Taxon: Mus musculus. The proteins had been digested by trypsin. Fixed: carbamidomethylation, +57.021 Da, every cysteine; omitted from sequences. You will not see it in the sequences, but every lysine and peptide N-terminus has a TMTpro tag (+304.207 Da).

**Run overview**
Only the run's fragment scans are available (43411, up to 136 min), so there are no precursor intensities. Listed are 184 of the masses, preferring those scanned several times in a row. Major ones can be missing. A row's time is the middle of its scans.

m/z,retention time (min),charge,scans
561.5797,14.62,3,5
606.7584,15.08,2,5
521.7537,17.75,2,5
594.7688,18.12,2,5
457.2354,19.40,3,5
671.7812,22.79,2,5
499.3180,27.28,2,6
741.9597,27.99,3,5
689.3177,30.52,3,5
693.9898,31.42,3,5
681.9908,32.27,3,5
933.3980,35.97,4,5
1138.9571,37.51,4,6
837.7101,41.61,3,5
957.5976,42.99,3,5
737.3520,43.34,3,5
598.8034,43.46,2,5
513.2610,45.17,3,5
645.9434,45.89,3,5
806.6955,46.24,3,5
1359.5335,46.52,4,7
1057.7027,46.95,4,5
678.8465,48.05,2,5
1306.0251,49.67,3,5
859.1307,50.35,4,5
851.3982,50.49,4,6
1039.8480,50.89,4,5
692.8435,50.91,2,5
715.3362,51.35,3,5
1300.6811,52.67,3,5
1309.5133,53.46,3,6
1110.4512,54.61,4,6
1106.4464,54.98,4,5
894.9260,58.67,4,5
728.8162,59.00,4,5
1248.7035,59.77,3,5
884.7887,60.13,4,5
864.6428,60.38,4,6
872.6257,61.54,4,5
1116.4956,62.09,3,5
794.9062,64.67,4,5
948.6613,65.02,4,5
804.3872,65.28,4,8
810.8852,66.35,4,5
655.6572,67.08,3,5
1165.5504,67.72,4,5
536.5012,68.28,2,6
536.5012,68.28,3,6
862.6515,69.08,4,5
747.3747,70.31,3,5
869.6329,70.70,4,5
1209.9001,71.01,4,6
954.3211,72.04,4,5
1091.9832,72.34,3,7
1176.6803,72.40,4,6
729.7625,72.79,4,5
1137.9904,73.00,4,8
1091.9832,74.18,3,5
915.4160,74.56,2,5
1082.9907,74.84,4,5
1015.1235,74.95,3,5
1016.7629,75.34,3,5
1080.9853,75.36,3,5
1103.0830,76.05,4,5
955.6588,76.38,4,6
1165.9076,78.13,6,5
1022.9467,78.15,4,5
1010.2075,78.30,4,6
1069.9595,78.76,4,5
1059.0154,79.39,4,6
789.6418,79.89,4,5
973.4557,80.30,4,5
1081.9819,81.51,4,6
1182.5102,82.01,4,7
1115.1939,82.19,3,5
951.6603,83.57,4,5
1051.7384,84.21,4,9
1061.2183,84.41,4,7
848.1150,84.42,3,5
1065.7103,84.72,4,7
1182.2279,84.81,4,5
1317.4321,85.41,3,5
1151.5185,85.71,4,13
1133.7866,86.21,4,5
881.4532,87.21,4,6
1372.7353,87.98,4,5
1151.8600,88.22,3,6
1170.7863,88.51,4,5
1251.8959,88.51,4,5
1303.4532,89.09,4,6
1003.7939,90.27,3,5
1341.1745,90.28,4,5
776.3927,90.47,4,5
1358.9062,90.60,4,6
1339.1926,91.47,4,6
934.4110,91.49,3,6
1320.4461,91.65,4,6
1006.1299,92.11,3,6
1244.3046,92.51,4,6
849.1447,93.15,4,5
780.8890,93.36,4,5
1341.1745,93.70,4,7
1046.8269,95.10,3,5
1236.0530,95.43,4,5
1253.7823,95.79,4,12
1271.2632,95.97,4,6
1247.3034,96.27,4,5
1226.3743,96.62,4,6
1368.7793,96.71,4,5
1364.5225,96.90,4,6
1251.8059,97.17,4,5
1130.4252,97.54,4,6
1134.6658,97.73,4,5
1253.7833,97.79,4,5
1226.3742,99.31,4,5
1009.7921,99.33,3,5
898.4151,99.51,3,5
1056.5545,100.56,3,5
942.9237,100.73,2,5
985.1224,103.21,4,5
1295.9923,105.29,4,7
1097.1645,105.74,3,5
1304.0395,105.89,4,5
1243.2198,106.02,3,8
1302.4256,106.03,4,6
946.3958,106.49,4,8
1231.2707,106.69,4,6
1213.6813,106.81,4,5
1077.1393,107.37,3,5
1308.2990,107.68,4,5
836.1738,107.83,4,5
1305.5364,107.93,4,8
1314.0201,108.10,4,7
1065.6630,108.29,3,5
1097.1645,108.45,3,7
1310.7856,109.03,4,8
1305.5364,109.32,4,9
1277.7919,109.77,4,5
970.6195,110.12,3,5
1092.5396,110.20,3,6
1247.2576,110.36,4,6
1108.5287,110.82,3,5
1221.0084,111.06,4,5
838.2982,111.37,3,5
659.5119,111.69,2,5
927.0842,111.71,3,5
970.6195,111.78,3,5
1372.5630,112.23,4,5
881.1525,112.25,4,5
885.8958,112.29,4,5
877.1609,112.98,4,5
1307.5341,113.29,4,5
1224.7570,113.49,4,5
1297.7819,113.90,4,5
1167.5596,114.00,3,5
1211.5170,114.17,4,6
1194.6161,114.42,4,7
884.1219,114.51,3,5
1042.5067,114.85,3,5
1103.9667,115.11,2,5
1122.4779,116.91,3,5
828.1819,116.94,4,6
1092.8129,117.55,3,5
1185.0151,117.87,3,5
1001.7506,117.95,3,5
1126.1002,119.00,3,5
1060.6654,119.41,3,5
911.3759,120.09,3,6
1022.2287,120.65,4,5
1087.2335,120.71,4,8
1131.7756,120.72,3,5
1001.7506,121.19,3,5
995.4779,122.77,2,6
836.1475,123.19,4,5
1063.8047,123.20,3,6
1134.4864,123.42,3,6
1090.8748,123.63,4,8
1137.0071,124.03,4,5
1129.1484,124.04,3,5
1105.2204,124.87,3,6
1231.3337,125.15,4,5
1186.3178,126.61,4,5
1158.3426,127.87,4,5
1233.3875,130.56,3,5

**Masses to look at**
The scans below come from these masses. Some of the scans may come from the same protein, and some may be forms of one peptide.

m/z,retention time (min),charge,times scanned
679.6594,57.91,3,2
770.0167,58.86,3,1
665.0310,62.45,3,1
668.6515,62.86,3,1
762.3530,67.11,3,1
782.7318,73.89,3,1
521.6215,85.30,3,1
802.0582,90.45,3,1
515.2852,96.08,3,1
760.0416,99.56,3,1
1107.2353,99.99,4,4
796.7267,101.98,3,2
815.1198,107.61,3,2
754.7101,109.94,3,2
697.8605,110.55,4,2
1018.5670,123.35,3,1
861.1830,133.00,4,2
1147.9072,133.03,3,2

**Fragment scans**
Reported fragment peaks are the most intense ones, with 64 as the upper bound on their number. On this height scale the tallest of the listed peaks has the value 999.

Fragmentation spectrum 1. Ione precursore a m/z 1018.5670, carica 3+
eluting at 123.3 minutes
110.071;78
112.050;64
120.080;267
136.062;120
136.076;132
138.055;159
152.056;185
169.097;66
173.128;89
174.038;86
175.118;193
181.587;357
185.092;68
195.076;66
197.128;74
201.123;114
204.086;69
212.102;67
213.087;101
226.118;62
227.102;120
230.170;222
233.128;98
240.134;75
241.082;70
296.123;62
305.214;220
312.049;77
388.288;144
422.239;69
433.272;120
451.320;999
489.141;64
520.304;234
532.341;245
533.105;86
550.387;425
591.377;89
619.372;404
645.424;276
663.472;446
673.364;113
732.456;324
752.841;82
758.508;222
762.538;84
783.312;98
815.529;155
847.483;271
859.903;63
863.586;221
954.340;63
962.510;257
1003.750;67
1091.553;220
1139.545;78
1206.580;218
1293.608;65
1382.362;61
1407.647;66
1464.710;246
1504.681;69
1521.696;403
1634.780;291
Possible identities:
1. SQVLDDEDSNNITVGSLVTVLVK: very strong
Explained peaks: 173.128 -> internal TV-CO, 201.123 -> internal TV, 305.214 -> cleaved tag, 451.320 -> y1, 520.304 -> b2, 550.387 -> y2, 591.377 -> a3, 619.372 -> b3, 663.472 -> y3, 732.456 -> b4, 762.538 -> y4, 847.483 -> b5, 863.586 -> y5, 962.510 -> b6, 1091.553 -> b7, 1206.580 -> b8, 1293.608 -> b9, 1407.647 -> b10, 1504.681 -> b11-NH3, 1521.696 -> b11, 1634.780 -> b12

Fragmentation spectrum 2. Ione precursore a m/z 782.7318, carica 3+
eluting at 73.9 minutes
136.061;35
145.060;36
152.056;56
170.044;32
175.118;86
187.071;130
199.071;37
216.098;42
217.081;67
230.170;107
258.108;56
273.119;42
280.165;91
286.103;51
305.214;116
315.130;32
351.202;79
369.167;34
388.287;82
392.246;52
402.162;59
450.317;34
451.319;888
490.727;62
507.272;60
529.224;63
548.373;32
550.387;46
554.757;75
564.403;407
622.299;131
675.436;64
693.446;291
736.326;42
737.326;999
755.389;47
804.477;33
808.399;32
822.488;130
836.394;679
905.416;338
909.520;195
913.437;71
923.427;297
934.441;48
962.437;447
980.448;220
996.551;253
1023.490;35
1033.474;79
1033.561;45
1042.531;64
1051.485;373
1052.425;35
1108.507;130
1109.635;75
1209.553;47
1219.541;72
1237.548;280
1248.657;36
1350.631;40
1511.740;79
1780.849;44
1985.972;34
Possible identities:
1. SDDDVSGAGELSSEELK: very strong
Explained peaks: 145.060 -> internal SG, 187.071 -> internal GE, 199.071 -> internal SE-H2O, 216.098 -> internal SGA, 217.081 -> internal SE, 258.108 -> internal AGE, 273.119 -> internal SGAG, 305.214 -> cleaved tag, 315.130 -> internal GAGE, 392.246 -> b1, 451.319 -> y1, 507.272 -> b2, 564.403 -> y2, 622.299 -> b3, 675.436 -> y3-H2O, 693.446 -> y3, 737.326 -> b4, 804.477 -> y4-H2O, 808.399 -> a5, 822.488 -> y4, 836.394 -> b5, 905.416 -> b6-H2O, 909.520 -> y5, 923.427 -> b6, 962.437 -> b7-H2O, 980.448 -> b7, 996.551 -> y6, 1023.490 -> a8, 1033.474 -> b8-H2O, 1051.485 -> b8, 1108.507 -> b9, 1109.635 -> y7, 1209.553 -> a10, 1219.541 -> b10-H2O, 1237.548 -> b10, 1350.631 -> b11

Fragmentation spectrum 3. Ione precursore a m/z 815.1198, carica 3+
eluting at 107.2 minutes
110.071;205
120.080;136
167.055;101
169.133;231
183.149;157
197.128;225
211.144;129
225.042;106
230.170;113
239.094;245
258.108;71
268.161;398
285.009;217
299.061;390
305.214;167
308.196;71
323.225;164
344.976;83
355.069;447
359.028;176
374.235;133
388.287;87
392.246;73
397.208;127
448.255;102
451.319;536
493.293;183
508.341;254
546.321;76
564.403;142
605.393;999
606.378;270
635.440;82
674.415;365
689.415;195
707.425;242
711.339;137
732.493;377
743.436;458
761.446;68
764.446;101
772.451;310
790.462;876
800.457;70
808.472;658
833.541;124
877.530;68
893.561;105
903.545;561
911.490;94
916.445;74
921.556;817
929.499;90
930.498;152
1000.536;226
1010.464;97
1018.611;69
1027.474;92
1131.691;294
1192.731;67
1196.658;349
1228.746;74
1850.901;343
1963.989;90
Possible identities:
1. STLTTLPLPVAEGSS(+79.97)PGK: strong
Explained peaks: 169.133 -> internal PV-CO, 183.149 -> internal LP-CO, 197.128 -> internal PV, 211.144 -> internal LP, 258.108 -> internal AEG, 305.214 -> cleaved tag, 308.196 -> internal PLP, 392.246 -> b1, 397.208 -> internal PVAE, 451.319 -> y1, 493.293 -> b2, 508.341 -> y2, 605.393 -> y3, 606.378 -> b3, 674.415 -> y4-H3PO4, 689.415 -> b4-H2O, 707.425 -> b4, 761.446 -> y5-H3PO4, 790.462 -> b5-H2O, 808.472 -> b5, 893.561 -> a6, 903.545 -> b6-H2O, 916.445 -> y6, 921.556 -> b6, 1018.611 -> b7, 1027.474 -> y7-H2O, 1131.691 -> b8, 1228.746 -> b9

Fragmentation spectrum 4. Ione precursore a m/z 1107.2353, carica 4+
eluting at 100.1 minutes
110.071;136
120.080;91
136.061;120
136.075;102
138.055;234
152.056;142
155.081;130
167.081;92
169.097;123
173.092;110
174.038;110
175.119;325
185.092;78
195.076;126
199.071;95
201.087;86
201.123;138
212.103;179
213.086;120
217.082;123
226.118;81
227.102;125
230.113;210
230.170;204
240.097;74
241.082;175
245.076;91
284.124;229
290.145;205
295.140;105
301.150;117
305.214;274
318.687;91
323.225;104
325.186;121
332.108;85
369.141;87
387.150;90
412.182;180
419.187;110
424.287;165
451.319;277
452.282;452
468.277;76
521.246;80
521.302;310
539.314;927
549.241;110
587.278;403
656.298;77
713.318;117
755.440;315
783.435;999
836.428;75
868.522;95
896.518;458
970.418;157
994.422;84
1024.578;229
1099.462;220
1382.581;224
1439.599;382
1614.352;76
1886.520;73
Possible identities:
1. FSPFLQTAEDDTQEEVAGAPADQHGPADEEQGS(+79.97)PAEDR: strong
Explained peaks: 110.071 -> imm H, 120.080 -> imm F, 155.081 -> internal GP, 167.081 -> internal SP-H2O, 169.097 -> internal AP, 173.092 -> internal TA, 175.119 -> y1, 185.092 -> internal SP, 199.071 -> internal DT-H2O, 201.087 -> internal AE, 212.103 -> internal QT-H2O, 217.082 -> internal DT, 226.118 -> internal GAP, 230.113 -> internal QT, 245.076 -> internal ED, 284.124 -> internal PAD, 290.145 -> y2, 301.150 -> internal QTA, 305.214 -> cleaved tag, 332.108 -> internal DDT, 369.141 -> internal QEE-H2O, 387.150 -> internal QEE, 412.182 -> internal PADQ, 419.187 -> y3, 424.287 -> a1, 452.282 -> b1, 521.302 -> b2-H2O, 539.314 -> b2, 549.241 -> internal PADQH, 587.278 -> y5, 656.298 -> y6-H3PO4, 713.318 -> y7-H3PO4, 755.440 -> a4, 783.435 -> b4, 868.522 -> a5, 896.518 -> b5, 970.418 -> y9-H3PO4, 994.422 -> y19-H3PO4 2+, 1024.578 -> b6, 1099.462 -> y10-H3PO4, 1382.581 -> y13-H3PO4, 1439.599 -> y14-H3PO4

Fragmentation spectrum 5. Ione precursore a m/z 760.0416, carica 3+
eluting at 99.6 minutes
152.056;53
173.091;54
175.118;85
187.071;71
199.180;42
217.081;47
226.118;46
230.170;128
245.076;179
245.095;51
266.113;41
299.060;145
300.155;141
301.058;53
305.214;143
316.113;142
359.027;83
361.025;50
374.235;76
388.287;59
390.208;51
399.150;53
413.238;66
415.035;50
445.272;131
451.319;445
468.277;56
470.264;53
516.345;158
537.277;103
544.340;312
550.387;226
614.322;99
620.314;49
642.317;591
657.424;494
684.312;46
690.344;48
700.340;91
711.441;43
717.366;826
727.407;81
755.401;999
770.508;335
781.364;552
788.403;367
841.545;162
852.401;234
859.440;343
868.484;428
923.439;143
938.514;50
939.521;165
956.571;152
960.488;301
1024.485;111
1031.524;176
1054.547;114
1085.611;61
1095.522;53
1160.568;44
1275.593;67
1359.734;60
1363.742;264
Possible identities:
1. S(+79.97)AVLLADEATAAPM(+15.99)FTNR: very strong
Explained peaks: 173.091 -> internal AT, 175.118 -> y1, 187.071 -> internal AD, 217.081 -> internal DE-CO, 245.076 -> internal DE, 245.095 -> internal PM(+15.99), 300.155 -> internal LAD, 305.214 -> cleaved tag, 316.113 -> internal ADE, 390.208 -> y3, 413.238 -> internal LLAD, 445.272 -> b2-H3PO4, 537.277 -> y4, 544.340 -> b3-H3PO4, 614.322 -> a3, 620.314 -> y5-CH4SO, 642.317 -> b3, 657.424 -> b4-H3PO4, 684.312 -> y5, 717.366 -> y6-CH4SO, 727.407 -> a4, 755.401 -> b4, 770.508 -> b5-H3PO4, 781.364 -> y6, 788.403 -> y7-CH4SO, 841.545 -> b6-H3PO4, 852.401 -> y7, 859.440 -> y8-CH4SO, 868.484 -> b5, 923.439 -> y8, 939.521 -> b6, 956.571 -> b7-H3PO4, 960.488 -> y9-CH4SO, 1024.485 -> y9, 1031.524 -> y10-CH4SO, 1054.547 -> b7, 1085.611 -> b8-H3PO4, 1095.522 -> y10, 1160.568 -> y11-CH4SO, 1275.593 -> y12-CH4SO

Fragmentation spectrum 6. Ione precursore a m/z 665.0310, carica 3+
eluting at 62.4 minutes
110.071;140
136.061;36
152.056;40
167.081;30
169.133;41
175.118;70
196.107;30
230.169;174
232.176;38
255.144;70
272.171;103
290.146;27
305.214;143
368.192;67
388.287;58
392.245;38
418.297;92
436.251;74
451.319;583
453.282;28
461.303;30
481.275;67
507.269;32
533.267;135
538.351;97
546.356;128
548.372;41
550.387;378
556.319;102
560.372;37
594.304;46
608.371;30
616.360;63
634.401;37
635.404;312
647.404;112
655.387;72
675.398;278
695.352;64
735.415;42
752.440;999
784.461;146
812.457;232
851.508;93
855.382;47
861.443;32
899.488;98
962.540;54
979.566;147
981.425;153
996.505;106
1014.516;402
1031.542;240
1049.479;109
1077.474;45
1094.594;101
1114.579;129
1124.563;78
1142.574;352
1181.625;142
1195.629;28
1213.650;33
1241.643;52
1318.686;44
Possible identities:
1. IQEHSDQVPVGNIPR: very strong
Explained peaks: 110.071 -> imm H, 175.118 -> y1, 255.144 -> y2-NH3, 272.171 -> y2, 305.214 -> cleaved tag, 368.192 -> internal PVGN, 418.297 -> b1, 481.275 -> internal PVGNI, 546.356 -> b2, 556.319 -> y5, 647.404 -> a3, 655.387 -> y6, 675.398 -> b3, 735.415 -> y7-NH3, 752.440 -> y7, 784.461 -> a4, 812.457 -> b4, 851.508 -> y8, 899.488 -> b5, 962.540 -> y9-NH3, 979.566 -> y9, 996.505 -> b6-H2O, 1014.516 -> b6, 1094.594 -> y10, 1114.579 -> a7, 1124.563 -> b7-H2O, 1142.574 -> b7, 1181.625 -> y11, 1213.650 -> a8, 1241.643 -> b8, 1318.686 -> y12

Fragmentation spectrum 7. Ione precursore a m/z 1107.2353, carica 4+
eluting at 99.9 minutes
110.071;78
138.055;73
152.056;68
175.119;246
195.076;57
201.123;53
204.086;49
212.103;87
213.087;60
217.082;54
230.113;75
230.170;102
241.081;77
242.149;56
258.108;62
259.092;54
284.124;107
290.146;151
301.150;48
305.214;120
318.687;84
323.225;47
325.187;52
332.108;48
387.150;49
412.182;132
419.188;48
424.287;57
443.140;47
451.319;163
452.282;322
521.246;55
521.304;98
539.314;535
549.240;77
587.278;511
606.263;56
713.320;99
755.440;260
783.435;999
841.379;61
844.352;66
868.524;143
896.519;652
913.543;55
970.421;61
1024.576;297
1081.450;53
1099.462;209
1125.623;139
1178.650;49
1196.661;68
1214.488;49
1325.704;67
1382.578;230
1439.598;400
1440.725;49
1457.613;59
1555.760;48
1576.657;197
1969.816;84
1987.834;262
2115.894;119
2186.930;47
The same precursor as scan 4 and at about the same time. Recurring here: scan 4's b2, b4, b5, b6, y1, y2, y3 and y5.
Possible identities:
1. FSPFLQTAEDDTQEEVAGAPADQHGPADEEQGS(+79.97)PAEDR: very strong
Explained peaks: 110.071 -> imm H, 175.119 -> y1, 212.103 -> internal QT-H2O, 217.082 -> internal DT, 230.113 -> internal QT, 241.081 -> internal EE-H2O, 242.149 -> internal LQ, 258.108 -> internal QE, 259.092 -> internal EE, 284.124 -> internal PAD, 290.146 -> y2, 301.150 -> internal QTA, 305.214 -> cleaved tag, 332.108 -> internal DDT, 387.150 -> internal QEE, 412.182 -> internal PADQ, 419.188 -> y3, 424.287 -> a1, 452.282 -> b1, 521.304 -> b2-H2O, 539.314 -> b2, 549.240 -> internal PADQH, 587.278 -> y5, 606.263 -> internal PADQHG, 713.320 -> y7-H3PO4, 755.440 -> a4, 783.435 -> b4, 841.379 -> y8-H3PO4, 868.524 -> a5, 896.519 -> b5, 970.421 -> y9-H3PO4, 1024.576 -> b6, 1099.462 -> y10-H3PO4, 1125.623 -> b7, 1178.650 -> b8-H2O, 1196.661 -> b8, 1214.488 -> y11-H3PO4, 1325.704 -> b9, 1382.578 -> y13-H3PO4, 1439.598 -> y14-H3PO4, 1440.725 -> b10, 1555.760 -> b11, 1576.657 -> y15-H3PO4, 1987.834 -> y37 2+, 2115.894 -> y21-H3PO4, 2186.930 -> y22-H3PO4

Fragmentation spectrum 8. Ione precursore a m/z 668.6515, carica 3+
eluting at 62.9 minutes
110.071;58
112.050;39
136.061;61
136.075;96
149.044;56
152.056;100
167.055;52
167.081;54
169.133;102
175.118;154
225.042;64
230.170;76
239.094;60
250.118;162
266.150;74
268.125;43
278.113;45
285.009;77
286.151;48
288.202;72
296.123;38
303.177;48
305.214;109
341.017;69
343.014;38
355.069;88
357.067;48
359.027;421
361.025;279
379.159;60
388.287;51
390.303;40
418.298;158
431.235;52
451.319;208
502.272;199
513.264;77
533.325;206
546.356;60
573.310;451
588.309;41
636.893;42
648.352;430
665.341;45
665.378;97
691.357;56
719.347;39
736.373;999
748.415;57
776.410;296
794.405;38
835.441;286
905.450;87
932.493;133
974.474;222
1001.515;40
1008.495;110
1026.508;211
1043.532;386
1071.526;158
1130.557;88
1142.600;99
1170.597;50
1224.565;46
Possible identities:
1. LDDQES(+79.97)PVYAAQQR: very strong
Explained peaks: 136.075 -> imm Y, 175.118 -> y1, 286.151 -> y2-NH3, 303.177 -> y2, 305.214 -> cleaved tag, 390.303 -> a1, 418.298 -> b1, 431.235 -> y3, 502.272 -> y4, 533.325 -> b2, 573.310 -> y5, 648.352 -> b3, 719.347 -> y6-NH3, 736.373 -> y6, 748.415 -> a4, 776.410 -> b4, 835.441 -> y7, 905.450 -> b5, 932.493 -> y8, 974.474 -> b6-H3PO4, 1001.515 -> y9-H3PO4, 1071.526 -> b7-H3PO4, 1130.557 -> y10-H3PO4, 1170.597 -> b8-H3PO4

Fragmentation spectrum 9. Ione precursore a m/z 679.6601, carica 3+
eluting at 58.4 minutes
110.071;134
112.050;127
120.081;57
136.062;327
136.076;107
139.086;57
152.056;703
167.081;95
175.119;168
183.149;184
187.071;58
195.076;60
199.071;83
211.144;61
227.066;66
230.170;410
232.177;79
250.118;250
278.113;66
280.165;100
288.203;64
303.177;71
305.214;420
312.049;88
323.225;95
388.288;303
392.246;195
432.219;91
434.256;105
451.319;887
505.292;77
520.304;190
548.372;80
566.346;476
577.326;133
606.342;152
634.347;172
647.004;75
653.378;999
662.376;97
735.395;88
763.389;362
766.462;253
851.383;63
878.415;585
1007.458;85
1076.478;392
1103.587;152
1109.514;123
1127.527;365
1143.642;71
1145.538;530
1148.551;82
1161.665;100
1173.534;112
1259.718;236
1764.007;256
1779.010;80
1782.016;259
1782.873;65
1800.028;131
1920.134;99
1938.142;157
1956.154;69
Possible identities:
1. SQGGEDES(+79.97)PLSDK: very strong
Explained peaks: 305.214 -> cleaved tag, 392.246 -> b1, 451.319 -> y1, 520.304 -> b2, 566.346 -> y2, 577.326 -> b3, 634.347 -> b4, 647.004 -> precursor-H3PO4 3+, 653.378 -> y3, 735.395 -> a5, 763.389 -> b5, 766.462 -> y4, 878.415 -> b6, 1007.458 -> b7, 1076.478 -> b8-H3PO4, 1173.534 -> b9-H3PO4

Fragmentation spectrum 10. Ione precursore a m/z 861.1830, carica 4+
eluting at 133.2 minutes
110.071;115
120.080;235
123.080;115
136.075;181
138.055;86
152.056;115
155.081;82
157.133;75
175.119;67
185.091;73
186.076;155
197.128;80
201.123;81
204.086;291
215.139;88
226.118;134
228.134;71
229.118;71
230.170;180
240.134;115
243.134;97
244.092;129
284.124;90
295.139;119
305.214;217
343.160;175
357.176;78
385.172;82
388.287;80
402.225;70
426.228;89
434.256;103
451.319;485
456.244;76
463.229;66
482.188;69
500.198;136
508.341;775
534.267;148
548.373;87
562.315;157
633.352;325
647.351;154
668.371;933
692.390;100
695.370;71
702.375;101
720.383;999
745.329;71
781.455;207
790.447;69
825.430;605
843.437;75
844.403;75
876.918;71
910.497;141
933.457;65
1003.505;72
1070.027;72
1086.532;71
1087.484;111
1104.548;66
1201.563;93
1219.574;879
Possible identities:
1. EQASPGETDPQS(+79.97)PAAIVQDLLELCGK: strong
Explained peaks: 155.081 -> internal PG, 185.091 -> internal SP, 201.123 -> internal DL-CO, 215.139 -> internal LE-CO, 226.118 -> internal PQ, 228.134 -> internal VQ, 229.118 -> internal DL, 240.134 -> internal PAA, 243.134 -> internal LE, 244.092 -> internal QD, 284.124 -> internal PGE, 305.214 -> cleaved tag, 343.160 -> internal VQD, 357.176 -> internal QDL, 385.172 -> internal PGET, 434.256 -> b1, 451.319 -> y1, 456.244 -> internal IVQD, 500.198 -> internal PGETD, 508.341 -> y2, 562.315 -> b2, 633.352 -> b3, 668.371 -> y3, 692.390 -> a4, 702.375 -> b4-H2O, 720.383 -> b4, 781.455 -> y4, 910.497 -> y5, 1003.505 -> b7, 1086.532 -> b8-H2O, 1104.548 -> b8, 1201.563 -> b9-H2O, 1219.574 -> b9

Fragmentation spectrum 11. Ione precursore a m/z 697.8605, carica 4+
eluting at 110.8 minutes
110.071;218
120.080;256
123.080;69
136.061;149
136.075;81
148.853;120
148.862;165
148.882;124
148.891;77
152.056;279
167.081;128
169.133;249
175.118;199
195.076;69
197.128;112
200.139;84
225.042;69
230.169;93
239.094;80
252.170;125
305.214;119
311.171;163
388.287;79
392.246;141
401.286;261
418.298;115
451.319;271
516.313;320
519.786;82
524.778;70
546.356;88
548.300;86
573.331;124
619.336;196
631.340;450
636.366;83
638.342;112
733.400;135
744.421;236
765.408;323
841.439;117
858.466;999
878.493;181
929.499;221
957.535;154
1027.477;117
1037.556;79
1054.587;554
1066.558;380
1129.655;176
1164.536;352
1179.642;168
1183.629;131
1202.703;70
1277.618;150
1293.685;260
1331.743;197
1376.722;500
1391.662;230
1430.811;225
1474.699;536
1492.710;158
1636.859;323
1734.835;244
Possible identities:
1. SSS(+79.97)APNVHINTIEPVNIDDLIR: moderate
2. SS(+79.97)SAPNVHINTIEPVNIDDLIR: very weak
The fragments leave the site open.
Explained peaks (first sequence): 110.071 -> imm H, 169.133 -> internal PV-CO, 175.118 -> y1, 197.128 -> internal PV, 305.214 -> cleaved tag, 311.171 -> internal PNV, 392.246 -> b1, 401.286 -> y3, 516.313 -> y4, 548.300 -> b3-H3PO4, 619.336 -> b4-H3PO4, 631.340 -> y5, 744.421 -> y6, 841.439 -> y7-NH3, 858.466 -> y7, 929.499 -> b7-H3PO4, 957.535 -> y8, 1027.477 -> b7, 1037.556 -> y9-NH3, 1054.587 -> y9, 1066.558 -> b8-H3PO4, 1164.536 -> b8, 1179.642 -> b9-H3PO4, 1183.629 -> y10, 1277.618 -> b9, 1293.685 -> b10-H3PO4, 1391.662 -> b10, 1474.699 -> b11-H2O, 1492.710 -> b11, 1636.859 -> b13-H3PO4, 1734.835 -> b13

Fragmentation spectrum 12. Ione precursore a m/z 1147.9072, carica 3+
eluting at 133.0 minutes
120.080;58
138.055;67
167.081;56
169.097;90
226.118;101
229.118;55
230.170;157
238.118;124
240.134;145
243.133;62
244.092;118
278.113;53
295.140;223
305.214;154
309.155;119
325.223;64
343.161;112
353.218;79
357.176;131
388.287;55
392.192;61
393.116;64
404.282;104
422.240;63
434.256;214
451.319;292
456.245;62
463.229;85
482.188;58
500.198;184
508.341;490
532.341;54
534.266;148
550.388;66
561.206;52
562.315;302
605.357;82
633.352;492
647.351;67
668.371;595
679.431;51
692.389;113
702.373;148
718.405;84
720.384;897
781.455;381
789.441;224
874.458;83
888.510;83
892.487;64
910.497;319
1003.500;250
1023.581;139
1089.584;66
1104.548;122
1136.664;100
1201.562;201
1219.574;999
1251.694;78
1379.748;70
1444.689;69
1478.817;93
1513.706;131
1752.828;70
The same neutral mass as scan 10, in a different charge state and at about the same time. Shared peaks include that scan's b7, b8, b9, y1, y2, y3, y4 and y5.
Possible identities:
1. EQASPGETDPQS(+79.97)PAAIVQDLLELCGK: very strong
Explained peaks: 169.097 -> internal PA, 226.118 -> internal PQ, 229.118 -> internal DL, 240.134 -> internal PAA, 243.133 -> internal LE, 244.092 -> internal QD, 305.214 -> cleaved tag, 343.161 -> internal VQD, 353.218 -> internal PAAI, 357.176 -> internal QDL, 393.116 -> internal PQS(+79.97), 434.256 -> b1, 451.319 -> y1, 456.245 -> internal IVQD, 500.198 -> internal PGETD, 508.341 -> y2, 561.206 -> internal PQS(+79.97)PA, 562.315 -> b2, 605.357 -> a3, 633.352 -> b3, 668.371 -> y3, 692.389 -> a4, 702.373 -> b4-H2O, 720.384 -> b4, 781.455 -> y4, 874.458 -> b6, 892.487 -> y5-H2O, 910.497 -> y5, 1003.500 -> b7, 1023.581 -> y6, 1104.548 -> b8, 1136.664 -> y7, 1201.562 -> b9-H2O, 1219.574 -> b9, 1251.694 -> y8, 1379.748 -> y9, 1444.689 -> b11, 1478.817 -> y10, 1513.706 -> b12-H3PO4, 1752.828 -> b15-H3PO4

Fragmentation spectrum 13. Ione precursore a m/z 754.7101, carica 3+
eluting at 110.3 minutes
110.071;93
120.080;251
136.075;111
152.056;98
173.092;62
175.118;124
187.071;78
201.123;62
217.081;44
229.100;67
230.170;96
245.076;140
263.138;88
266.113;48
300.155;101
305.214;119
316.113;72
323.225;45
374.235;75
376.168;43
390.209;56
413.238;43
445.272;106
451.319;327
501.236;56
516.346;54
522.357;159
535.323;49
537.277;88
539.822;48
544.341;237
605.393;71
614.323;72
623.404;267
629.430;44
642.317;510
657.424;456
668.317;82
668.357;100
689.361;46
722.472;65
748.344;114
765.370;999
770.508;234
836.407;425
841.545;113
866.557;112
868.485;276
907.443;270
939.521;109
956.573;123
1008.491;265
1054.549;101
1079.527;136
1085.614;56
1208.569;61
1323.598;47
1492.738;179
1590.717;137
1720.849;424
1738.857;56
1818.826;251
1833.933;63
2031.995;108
Compared with scan 5, this peptide measures about 15.99 Da lighter. The peaks in common include scan 5's b3, b5, b6, b7, y1, y3 and y4. Moved by the same mass: scan 5's y5 to 668.317, y6 to 765.370, y7 to 836.407, y8 to 907.443, y9 to 1008.491.
Possible identities:
1. S(+79.97)AVLLADEATAAPMFTNR: very strong
Explained peaks: 120.080 -> imm F, 173.092 -> internal AT, 175.118 -> y1, 187.071 -> internal AD, 217.081 -> internal DE-CO, 229.100 -> internal PM, 245.076 -> internal DE, 300.155 -> internal LAD, 305.214 -> cleaved tag, 316.113 -> internal ADE, 376.168 -> internal PMF, 390.209 -> y3, 413.238 -> internal LLAD, 445.272 -> b2-H3PO4, 537.277 -> y4, 544.341 -> b3-H3PO4, 614.323 -> a3, 642.317 -> b3, 657.424 -> b4-H3PO4, 668.317 -> y5, 748.344 -> y6-NH3, 765.370 -> y6, 770.508 -> b5-H3PO4, 836.407 -> y7, 841.545 -> b6-H3PO4, 868.485 -> b5, 907.443 -> y8, 939.521 -> b6, 956.573 -> b7-H3PO4, 1008.491 -> y9, 1054.549 -> b7, 1079.527 -> y10, 1085.614 -> b8-H3PO4, 1208.569 -> y11, 1323.598 -> y12

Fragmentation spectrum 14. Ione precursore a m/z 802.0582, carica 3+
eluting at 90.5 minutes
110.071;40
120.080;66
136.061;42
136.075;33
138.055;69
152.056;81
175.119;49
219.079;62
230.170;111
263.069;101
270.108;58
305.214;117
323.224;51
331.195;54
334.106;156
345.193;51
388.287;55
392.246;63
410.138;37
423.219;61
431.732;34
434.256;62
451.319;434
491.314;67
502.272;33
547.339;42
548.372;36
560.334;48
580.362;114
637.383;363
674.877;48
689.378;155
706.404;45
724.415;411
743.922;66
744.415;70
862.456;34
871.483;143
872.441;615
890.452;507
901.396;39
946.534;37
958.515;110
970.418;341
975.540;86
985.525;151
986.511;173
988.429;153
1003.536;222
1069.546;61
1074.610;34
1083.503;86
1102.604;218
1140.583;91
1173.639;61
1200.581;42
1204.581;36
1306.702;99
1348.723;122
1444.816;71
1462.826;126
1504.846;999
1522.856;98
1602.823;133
Possible identities:
1. SVS(+79.97)ENSLVAM(+15.99)DFSGEK: very strong
Explained peaks: 120.080 -> imm F, 219.079 -> internal AM(+15.99), 263.069 -> internal M(+15.99)D, 305.214 -> cleaved tag, 334.106 -> internal AM(+15.99)D, 392.246 -> b1, 410.138 -> internal M(+15.99)DF, 451.319 -> y1, 491.314 -> b2, 560.334 -> b3-H3PO4, 580.362 -> y2, 637.383 -> y3, 689.378 -> b4-H3PO4, 706.404 -> y4-H2O, 724.415 -> y4, 871.483 -> y5, 890.452 -> b6-H3PO4, 901.396 -> b5, 970.418 -> b6-H2O, 986.511 -> y6, 988.429 -> b6, 1003.536 -> b7-H3PO4, 1069.546 -> y7-CH4SO, 1083.503 -> b7-H2O, 1102.604 -> b8-H3PO4, 1140.583 -> y8-CH4SO, 1173.639 -> b9-H3PO4, 1200.581 -> b8, 1204.581 -> y8

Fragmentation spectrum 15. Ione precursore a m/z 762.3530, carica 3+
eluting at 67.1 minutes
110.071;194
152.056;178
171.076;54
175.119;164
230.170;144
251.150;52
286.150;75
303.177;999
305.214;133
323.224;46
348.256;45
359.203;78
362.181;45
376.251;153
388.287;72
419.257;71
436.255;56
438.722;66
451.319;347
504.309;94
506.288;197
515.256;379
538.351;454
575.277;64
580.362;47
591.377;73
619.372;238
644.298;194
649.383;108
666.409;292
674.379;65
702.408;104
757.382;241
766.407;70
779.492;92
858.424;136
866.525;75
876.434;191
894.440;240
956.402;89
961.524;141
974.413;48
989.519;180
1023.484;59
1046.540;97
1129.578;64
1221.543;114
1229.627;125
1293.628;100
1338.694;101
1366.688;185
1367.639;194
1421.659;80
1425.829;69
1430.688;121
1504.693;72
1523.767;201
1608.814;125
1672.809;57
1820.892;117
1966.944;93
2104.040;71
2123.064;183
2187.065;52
Possible identities:
1. NSLM(+15.99)SLS(+79.97)EEHLEPDQR: moderate
2. NSLM(+15.99)S(+79.97)LSEEHLEPDQR: very weak
The fragments leave the site open.
Explained peaks (first sequence): 110.071 -> imm H, 175.119 -> y1, 251.150 -> internal HL, 286.150 -> y2-NH3, 303.177 -> y2, 305.214 -> cleaved tag, 419.257 -> b1, 438.722 -> y7-H2O 2+, 506.288 -> b2, 515.256 -> y4, 591.377 -> a3, 619.372 -> b3, 644.298 -> y5, 702.408 -> b4-CH4SO, 757.382 -> y6, 766.407 -> b4, 876.434 -> y7-H2O, 894.440 -> y7, 1023.484 -> y8, 1221.543 -> y10-H3PO4, 1293.628 -> b9-H3PO4, 1421.659 -> y12-H3PO4, 1430.688 -> b10-H3PO4, 1672.809 -> b12-H3PO4

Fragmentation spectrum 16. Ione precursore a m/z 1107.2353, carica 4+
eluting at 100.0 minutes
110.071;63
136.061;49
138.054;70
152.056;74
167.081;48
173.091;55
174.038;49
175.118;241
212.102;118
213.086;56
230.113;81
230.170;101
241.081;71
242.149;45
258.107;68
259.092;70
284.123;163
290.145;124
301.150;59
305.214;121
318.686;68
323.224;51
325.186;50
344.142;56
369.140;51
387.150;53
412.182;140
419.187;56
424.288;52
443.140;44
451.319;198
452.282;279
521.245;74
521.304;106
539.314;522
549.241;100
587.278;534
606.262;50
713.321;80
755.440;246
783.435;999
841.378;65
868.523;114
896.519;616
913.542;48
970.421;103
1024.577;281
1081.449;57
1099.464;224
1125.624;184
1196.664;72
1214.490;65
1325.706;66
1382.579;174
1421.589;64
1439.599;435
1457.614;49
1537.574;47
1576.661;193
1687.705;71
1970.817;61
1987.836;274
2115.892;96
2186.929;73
Same precursor as scan 4 and at about the same time. Recurring here: scan 4's b2, b4, b5, b6, y1, y2, y3 and y5.
Possible identities:
1. FSPFLQTAEDDTQEEVAGAPADQHGPADEEQGS(+79.97)PAEDR: very strong
Explained peaks: 110.071 -> imm H, 173.091 -> internal TA, 175.118 -> y1, 212.102 -> internal QT-H2O, 230.113 -> internal QT, 241.081 -> internal EE-H2O, 242.149 -> internal LQ, 258.107 -> internal QE, 259.092 -> internal EE, 284.123 -> internal PAD, 290.145 -> y2, 301.150 -> internal QTA, 305.214 -> cleaved tag, 369.140 -> internal QEE-H2O, 387.150 -> internal QEE, 412.182 -> internal PADQ, 419.187 -> y3, 424.288 -> a1, 452.282 -> b1, 521.304 -> b2-H2O, 539.314 -> b2, 549.241 -> internal PADQH, 587.278 -> y5, 606.262 -> internal PADQHG, 713.321 -> y7-H3PO4, 755.440 -> a4, 783.435 -> b4, 841.378 -> y8-H3PO4, 868.523 -> a5, 896.519 -> b5, 970.421 -> y9-H3PO4, 1024.577 -> b6, 1099.464 -> y10-H3PO4, 1125.624 -> b7, 1196.664 -> b8, 1214.490 -> y11-H3PO4, 1325.706 -> b9, 1382.579 -> y13-H3PO4, 1439.599 -> y14-H3PO4, 1537.574 -> y14, 1576.661 -> y15-H3PO4, 1987.836 -> y37 2+, 2115.892 -> y21-H3PO4, 2186.929 -> y22-H3PO4

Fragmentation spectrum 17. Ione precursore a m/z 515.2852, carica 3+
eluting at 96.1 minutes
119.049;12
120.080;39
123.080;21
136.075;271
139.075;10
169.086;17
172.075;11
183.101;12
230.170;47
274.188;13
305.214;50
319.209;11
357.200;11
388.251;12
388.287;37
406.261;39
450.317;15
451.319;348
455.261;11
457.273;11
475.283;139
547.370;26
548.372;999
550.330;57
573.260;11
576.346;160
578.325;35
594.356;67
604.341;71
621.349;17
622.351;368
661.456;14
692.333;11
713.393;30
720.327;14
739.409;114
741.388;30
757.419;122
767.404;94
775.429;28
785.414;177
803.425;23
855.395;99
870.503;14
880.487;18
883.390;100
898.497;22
Possible identities:
1. TS(+79.97)FYLPK: very strong
Explained peaks: 120.080 -> imm F, 136.075 -> imm Y, 305.214 -> cleaved tag, 406.261 -> b1, 451.319 -> y1, 475.283 -> b2-H3PO4, 548.372 -> y2, 573.260 -> b2, 622.351 -> b3-H3PO4, 661.456 -> y3, 692.333 -> a3, 720.327 -> b3, 785.414 -> b4-H3PO4, 855.395 -> a4, 883.390 -> b4, 898.497 -> b5-H3PO4

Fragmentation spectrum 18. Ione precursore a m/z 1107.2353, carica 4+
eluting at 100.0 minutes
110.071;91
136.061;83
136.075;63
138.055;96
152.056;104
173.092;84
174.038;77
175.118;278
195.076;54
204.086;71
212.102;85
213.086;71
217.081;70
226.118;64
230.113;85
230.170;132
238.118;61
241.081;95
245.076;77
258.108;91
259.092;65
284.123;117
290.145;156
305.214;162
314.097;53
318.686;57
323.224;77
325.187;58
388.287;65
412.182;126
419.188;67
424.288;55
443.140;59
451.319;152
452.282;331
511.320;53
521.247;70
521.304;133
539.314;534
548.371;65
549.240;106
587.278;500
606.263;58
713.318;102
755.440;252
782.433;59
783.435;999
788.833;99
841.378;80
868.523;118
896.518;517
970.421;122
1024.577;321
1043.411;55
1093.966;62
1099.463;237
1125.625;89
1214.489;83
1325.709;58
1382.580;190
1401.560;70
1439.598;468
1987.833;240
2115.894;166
Same precursor as scan 4 and at about the same time. The peaks in common include that scan's b2, b4, b5, b6, y1, y2, y3 and y5.
Possible identities:
1. FSPFLQTAEDDTQEEVAGAPADQHGPADEEQGS(+79.97)PAEDR: very strong
Explained peaks: 110.071 -> imm H, 173.092 -> internal TA, 175.118 -> y1, 212.102 -> internal QT-H2O, 217.081 -> internal DT, 226.118 -> internal GAP, 230.113 -> internal QT, 241.081 -> internal EE-H2O, 245.076 -> internal ED, 258.108 -> internal QE, 259.092 -> internal EE, 284.123 -> internal PAD, 290.145 -> y2, 305.214 -> cleaved tag, 412.182 -> internal PADQ, 419.188 -> y3, 424.288 -> a1, 452.282 -> b1, 511.320 -> a2, 521.304 -> b2-H2O, 539.314 -> b2, 549.240 -> internal PADQH, 587.278 -> y5, 606.263 -> internal PADQHG, 713.318 -> y7-H3PO4, 755.440 -> a4, 783.435 -> b4, 788.833 -> y15-H3PO4 2+, 841.378 -> y8-H3PO4, 868.523 -> a5, 896.518 -> b5, 970.421 -> y9-H3PO4, 1024.577 -> b6, 1043.411 -> y19 2+, 1093.966 -> y22-H3PO4 2+, 1099.463 -> y10-H3PO4, 1125.625 -> b7, 1214.489 -> y11-H3PO4, 1325.709 -> b9, 1382.580 -> y13-H3PO4, 1439.598 -> y14-H3PO4, 1987.833 -> y37 2+, 2115.894 -> y21-H3PO4

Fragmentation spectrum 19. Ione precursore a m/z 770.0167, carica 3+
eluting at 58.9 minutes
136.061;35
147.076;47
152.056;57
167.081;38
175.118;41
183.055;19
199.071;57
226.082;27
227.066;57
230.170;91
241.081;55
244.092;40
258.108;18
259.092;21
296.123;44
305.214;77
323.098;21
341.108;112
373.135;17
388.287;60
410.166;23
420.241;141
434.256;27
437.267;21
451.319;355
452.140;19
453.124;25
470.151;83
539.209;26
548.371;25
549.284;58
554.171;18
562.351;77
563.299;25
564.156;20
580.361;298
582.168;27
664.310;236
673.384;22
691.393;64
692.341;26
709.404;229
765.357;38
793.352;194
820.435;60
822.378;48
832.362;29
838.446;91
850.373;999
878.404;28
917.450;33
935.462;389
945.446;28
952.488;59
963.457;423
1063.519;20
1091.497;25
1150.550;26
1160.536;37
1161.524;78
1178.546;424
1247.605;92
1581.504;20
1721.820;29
Possible identities:
1. DEDEGIPS(+79.97)ENEEEK: very strong
Explained peaks: 226.082 -> internal EN-H2O, 241.081 -> internal EE-H2O, 244.092 -> internal EN, 259.092 -> internal EE, 305.214 -> cleaved tag, 373.135 -> internal ENE, 420.241 -> b1, 451.319 -> y1, 549.284 -> b2, 562.351 -> y2-H2O, 580.361 -> y2, 664.310 -> b3, 691.393 -> y3-H2O, 709.404 -> y3, 765.357 -> a4, 793.352 -> b4, 820.435 -> y4-H2O, 822.378 -> a5, 832.362 -> b5-H2O, 838.446 -> y4, 850.373 -> b5, 935.462 -> y5-NH3, 945.446 -> b6-H2O, 952.488 -> y5, 963.457 -> b6, 1063.519 -> y6-H2O, 1150.550 -> y7-H3PO4, 1247.605 -> y8-H3PO4

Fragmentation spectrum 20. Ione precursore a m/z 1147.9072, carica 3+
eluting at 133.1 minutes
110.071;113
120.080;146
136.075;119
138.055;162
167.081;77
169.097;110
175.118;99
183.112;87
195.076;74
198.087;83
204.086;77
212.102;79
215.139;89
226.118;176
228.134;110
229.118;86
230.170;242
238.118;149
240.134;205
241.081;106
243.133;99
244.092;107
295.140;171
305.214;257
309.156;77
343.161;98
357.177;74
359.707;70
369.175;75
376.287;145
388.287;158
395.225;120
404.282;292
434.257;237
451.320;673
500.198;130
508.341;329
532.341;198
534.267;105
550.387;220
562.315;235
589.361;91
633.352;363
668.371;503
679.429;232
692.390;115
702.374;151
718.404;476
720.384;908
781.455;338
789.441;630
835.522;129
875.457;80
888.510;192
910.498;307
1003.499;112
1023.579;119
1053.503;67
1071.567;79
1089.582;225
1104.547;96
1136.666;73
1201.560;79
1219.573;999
Same precursor as scan 12 and at about the same time. Shared peaks include scan 12's b9, y1, y2, y3, y4, y5, y6 and y7.
Possible identities:
1. EQASPGETDPQS(+79.97)PAAIVQDLLELCGK: very strong
Explained peaks: 169.097 -> internal PA, 215.139 -> internal LE-CO, 226.118 -> internal PQ, 228.134 -> internal VQ, 229.118 -> internal DL, 240.134 -> internal PAA, 243.133 -> internal LE, 244.092 -> internal QD, 305.214 -> cleaved tag, 343.161 -> internal VQD, 357.177 -> internal QDL, 434.257 -> b1, 451.320 -> y1, 500.198 -> internal PGETD, 508.341 -> y2, 562.315 -> b2, 633.352 -> b3, 668.371 -> y3, 692.390 -> a4, 702.374 -> b4-H2O, 720.384 -> b4, 781.455 -> y4, 910.498 -> y5, 1003.499 -> b7, 1023.579 -> y6, 1104.547 -> b8, 1136.666 -> y7, 1201.560 -> b9-H2O, 1219.573 -> b9

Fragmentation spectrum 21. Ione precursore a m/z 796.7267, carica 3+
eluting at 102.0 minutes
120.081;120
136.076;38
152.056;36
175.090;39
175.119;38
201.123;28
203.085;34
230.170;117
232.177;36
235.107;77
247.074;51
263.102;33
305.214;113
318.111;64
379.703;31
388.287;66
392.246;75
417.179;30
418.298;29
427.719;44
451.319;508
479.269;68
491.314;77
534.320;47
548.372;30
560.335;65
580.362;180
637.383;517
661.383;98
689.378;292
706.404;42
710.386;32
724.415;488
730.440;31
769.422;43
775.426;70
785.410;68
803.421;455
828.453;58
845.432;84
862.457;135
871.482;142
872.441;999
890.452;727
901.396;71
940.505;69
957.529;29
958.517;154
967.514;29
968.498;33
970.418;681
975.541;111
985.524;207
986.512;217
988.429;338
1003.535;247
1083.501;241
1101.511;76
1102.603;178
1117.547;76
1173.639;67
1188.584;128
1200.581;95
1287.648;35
Compared with scan 14, this peptide measures about 15.99 Da lighter. The peaks in common include that scan's b6, b8, y1, y2, y3, y4, y5 and y6. Shifted by that mass: that scan's y8 to 1188.584.
Possible identities:
1. SVS(+79.97)ENSLVAMDFSGEK: very strong
Explained peaks: 120.081 -> imm F, 175.090 -> internal AM-CO, 201.123 -> internal SL, 203.085 -> internal AM, 235.107 -> internal FS, 247.074 -> internal MD, 263.102 -> internal DF, 305.214 -> cleaved tag, 318.111 -> internal AMD, 392.246 -> b1, 417.179 -> internal VAMD, 451.319 -> y1, 491.314 -> b2, 560.335 -> b3-H3PO4, 580.362 -> y2, 637.383 -> y3, 689.378 -> b4-H3PO4, 706.404 -> y4-H2O, 724.415 -> y4, 803.421 -> b5-H3PO4, 871.482 -> y5, 890.452 -> b6-H3PO4, 901.396 -> b5, 968.498 -> y6-H2O, 970.418 -> b6-H2O, 986.512 -> y6, 988.429 -> b6, 1003.535 -> b7-H3PO4, 1083.501 -> b7-H2O, 1101.511 -> b7, 1102.603 -> b8-H3PO4, 1117.547 -> y7, 1173.639 -> b9-H3PO4, 1188.584 -> y8, 1200.581 -> b8, 1287.648 -> y9

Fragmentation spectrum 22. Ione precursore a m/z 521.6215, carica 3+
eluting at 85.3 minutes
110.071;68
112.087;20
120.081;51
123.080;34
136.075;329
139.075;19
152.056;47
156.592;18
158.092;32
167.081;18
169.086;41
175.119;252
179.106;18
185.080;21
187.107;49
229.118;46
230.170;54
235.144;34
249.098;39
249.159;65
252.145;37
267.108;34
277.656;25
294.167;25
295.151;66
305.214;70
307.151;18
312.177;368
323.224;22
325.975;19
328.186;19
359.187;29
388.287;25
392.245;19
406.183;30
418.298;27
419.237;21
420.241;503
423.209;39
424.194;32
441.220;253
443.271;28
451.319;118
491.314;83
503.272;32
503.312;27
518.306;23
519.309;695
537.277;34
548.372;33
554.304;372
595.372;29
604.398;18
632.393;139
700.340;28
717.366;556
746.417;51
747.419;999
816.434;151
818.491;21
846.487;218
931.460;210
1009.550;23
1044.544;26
Possible identities:
1. DVLDVYIEHR: very strong
Explained peaks: 110.071 -> imm H, 112.087 -> imm R-NH3, 136.075 -> imm Y, 156.592 -> y2 2+, 158.092 -> y1-NH3, 175.119 -> y1, 229.118 -> internal LD, 249.098 -> internal EH-H2O, 267.108 -> internal EH, 277.656 -> y4 2+, 294.167 -> y2-H2O, 295.151 -> y2-NH3, 305.214 -> cleaved tag, 312.177 -> y2, 328.186 -> internal VLD, 359.187 -> y5 2+, 392.245 -> a1, 420.241 -> b1, 423.209 -> y3-H2O, 424.194 -> y3-NH3, 441.220 -> y3, 491.314 -> a2, 519.309 -> b2, 537.277 -> y4-NH3, 554.304 -> y4, 604.398 -> a3, 632.393 -> b3, 700.340 -> y5-NH3, 717.366 -> y5, 747.419 -> b4, 816.434 -> y6, 818.491 -> a5, 846.487 -> b5, 931.460 -> y7, 1009.550 -> b6, 1044.544 -> y8

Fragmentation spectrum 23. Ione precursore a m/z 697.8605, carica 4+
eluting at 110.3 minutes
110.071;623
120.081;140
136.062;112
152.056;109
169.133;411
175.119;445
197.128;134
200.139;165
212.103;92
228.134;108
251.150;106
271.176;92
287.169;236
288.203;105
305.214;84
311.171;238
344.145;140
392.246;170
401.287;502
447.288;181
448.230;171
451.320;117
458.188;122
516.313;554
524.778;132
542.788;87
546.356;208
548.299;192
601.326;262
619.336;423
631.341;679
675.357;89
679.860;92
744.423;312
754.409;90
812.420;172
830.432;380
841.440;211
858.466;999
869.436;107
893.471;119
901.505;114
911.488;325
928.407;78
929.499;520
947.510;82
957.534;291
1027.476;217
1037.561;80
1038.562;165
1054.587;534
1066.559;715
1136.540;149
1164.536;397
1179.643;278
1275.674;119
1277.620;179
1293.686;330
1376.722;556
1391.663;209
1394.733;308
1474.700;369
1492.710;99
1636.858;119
Possible identities:
1. SSS(+79.97)APNVHINTIEPVNIDDLIR: weak
2. SS(+79.97)SAPNVHINTIEPVNIDDLIR: very weak
The fragments leave the site open.
Explained peaks (first sequence): 110.071 -> imm H, 169.133 -> internal PV-CO, 175.119 -> y1, 197.128 -> internal PV, 200.139 -> internal IN-CO, 212.103 -> internal PN, 228.134 -> internal IN, 251.150 -> internal HI, 271.176 -> y2-NH3, 288.203 -> y2, 305.214 -> cleaved tag, 311.171 -> internal PNV, 344.145 -> internal IDD, 392.246 -> b1, 401.287 -> y3, 448.230 -> internal PNVH, 458.188 -> internal NIDD, 516.313 -> y4, 548.299 -> b3-H3PO4, 619.336 -> b4-H3PO4, 631.341 -> y5, 675.357 -> internal PNVHIN, 744.423 -> y6, 754.409 -> b12-H3PO4 2+, 830.432 -> b6-H3PO4, 841.440 -> y7-NH3, 858.466 -> y7, 928.407 -> b6, 929.499 -> b7-H3PO4, 957.534 -> y8, 1027.476 -> b7, 1037.561 -> y9-NH3, 1054.587 -> y9, 1066.559 -> b8-H3PO4, 1136.540 -> a8, 1164.536 -> b8, 1179.643 -> b9-H3PO4, 1277.620 -> b9, 1293.686 -> b10-H3PO4, 1391.663 -> b10, 1394.733 -> b11-H3PO4, 1474.700 -> b11-H2O, 1492.710 -> b11, 1636.858 -> b13-H3PO4

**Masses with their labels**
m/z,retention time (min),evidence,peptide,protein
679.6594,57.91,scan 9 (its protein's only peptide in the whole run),SQGGEDES(+79.97)PLSDK,Maf1 (rests on one peptide)
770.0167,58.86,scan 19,DEDEGIPS(+79.97)ENEEEK,Akap13
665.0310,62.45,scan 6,IQEHSDQVPVGNIPR,Mcm7
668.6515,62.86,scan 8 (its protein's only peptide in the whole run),LDDQES(+79.97)PVYAAQQR,Sin3a (rests on one peptide)
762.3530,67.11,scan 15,NSLM(+15.99)SLS(+79.97)EEHLEPDQR (site uncertain),Akap13
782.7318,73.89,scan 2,SDDDVSGAGELSSEELK,Mcm7
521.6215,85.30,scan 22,DVLDVYIEHR,Mcm7
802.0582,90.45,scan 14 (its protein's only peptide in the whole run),SVS(+79.97)ENSLVAM(+15.99)DFSGEK,Grb14 (rests on one peptide)
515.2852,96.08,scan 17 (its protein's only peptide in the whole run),TS(+79.97)FYLPK,Rassf1 (rests on one peptide)
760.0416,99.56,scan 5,S(+79.97)AVLLADEATAAPM(+15.99)FTNR,Akap13
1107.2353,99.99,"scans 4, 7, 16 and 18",FSPFLQTAEDDTQEEVAGAPADQHGPADEEQGS(+79.97)PAEDR,Rreb1
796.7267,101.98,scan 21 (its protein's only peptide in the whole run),SVS(+79.97)ENSLVAMDFSGEK,Grb14 (rests on one peptide)
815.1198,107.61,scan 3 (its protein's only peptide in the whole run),STLTTLPLPVAEGSS(+79.97)PGK,Macir (rests on one peptide)
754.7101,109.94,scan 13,S(+79.97)AVLLADEATAAPMFTNR,Akap13
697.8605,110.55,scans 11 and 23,SSS(+79.97)APNVHINTIEPVNIDDLIR (site uncertain),Braf
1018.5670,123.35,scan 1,SQVLDDEDSNNITVGSLVTVLVK,Sec63
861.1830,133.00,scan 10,EQASPGETDPQS(+79.97)PAAIVQDLLELCGK,Rreb1
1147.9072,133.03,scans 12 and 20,EQASPGETDPQS(+79.97)PAAIVQDLLELCGK,Rreb1

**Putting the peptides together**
- Scans 2, 6 and 22: 3 peptides of DNA replication licensing factor MCM7 (Mcm7, Q61881). These scans cover residues 97-106, 237-251 and 309-325 of its 719 residues.
- Scans 4, 7, 10, 12, 16, 18 and 20: 2 peptides of Ras-responsive element-binding protein 1 (Rreb1, Q3UH06). These scans cover residues 1198-1235 and 1656-1681 of its 1700 residues.
- Scans 5, 13, 15 and 19: 3 peptides of A-kinase anchor protein 13 (Akap13, E9Q394). These scans cover residues 1607-1622, 1839-1856 and 2301-2314 of its 2776 residues.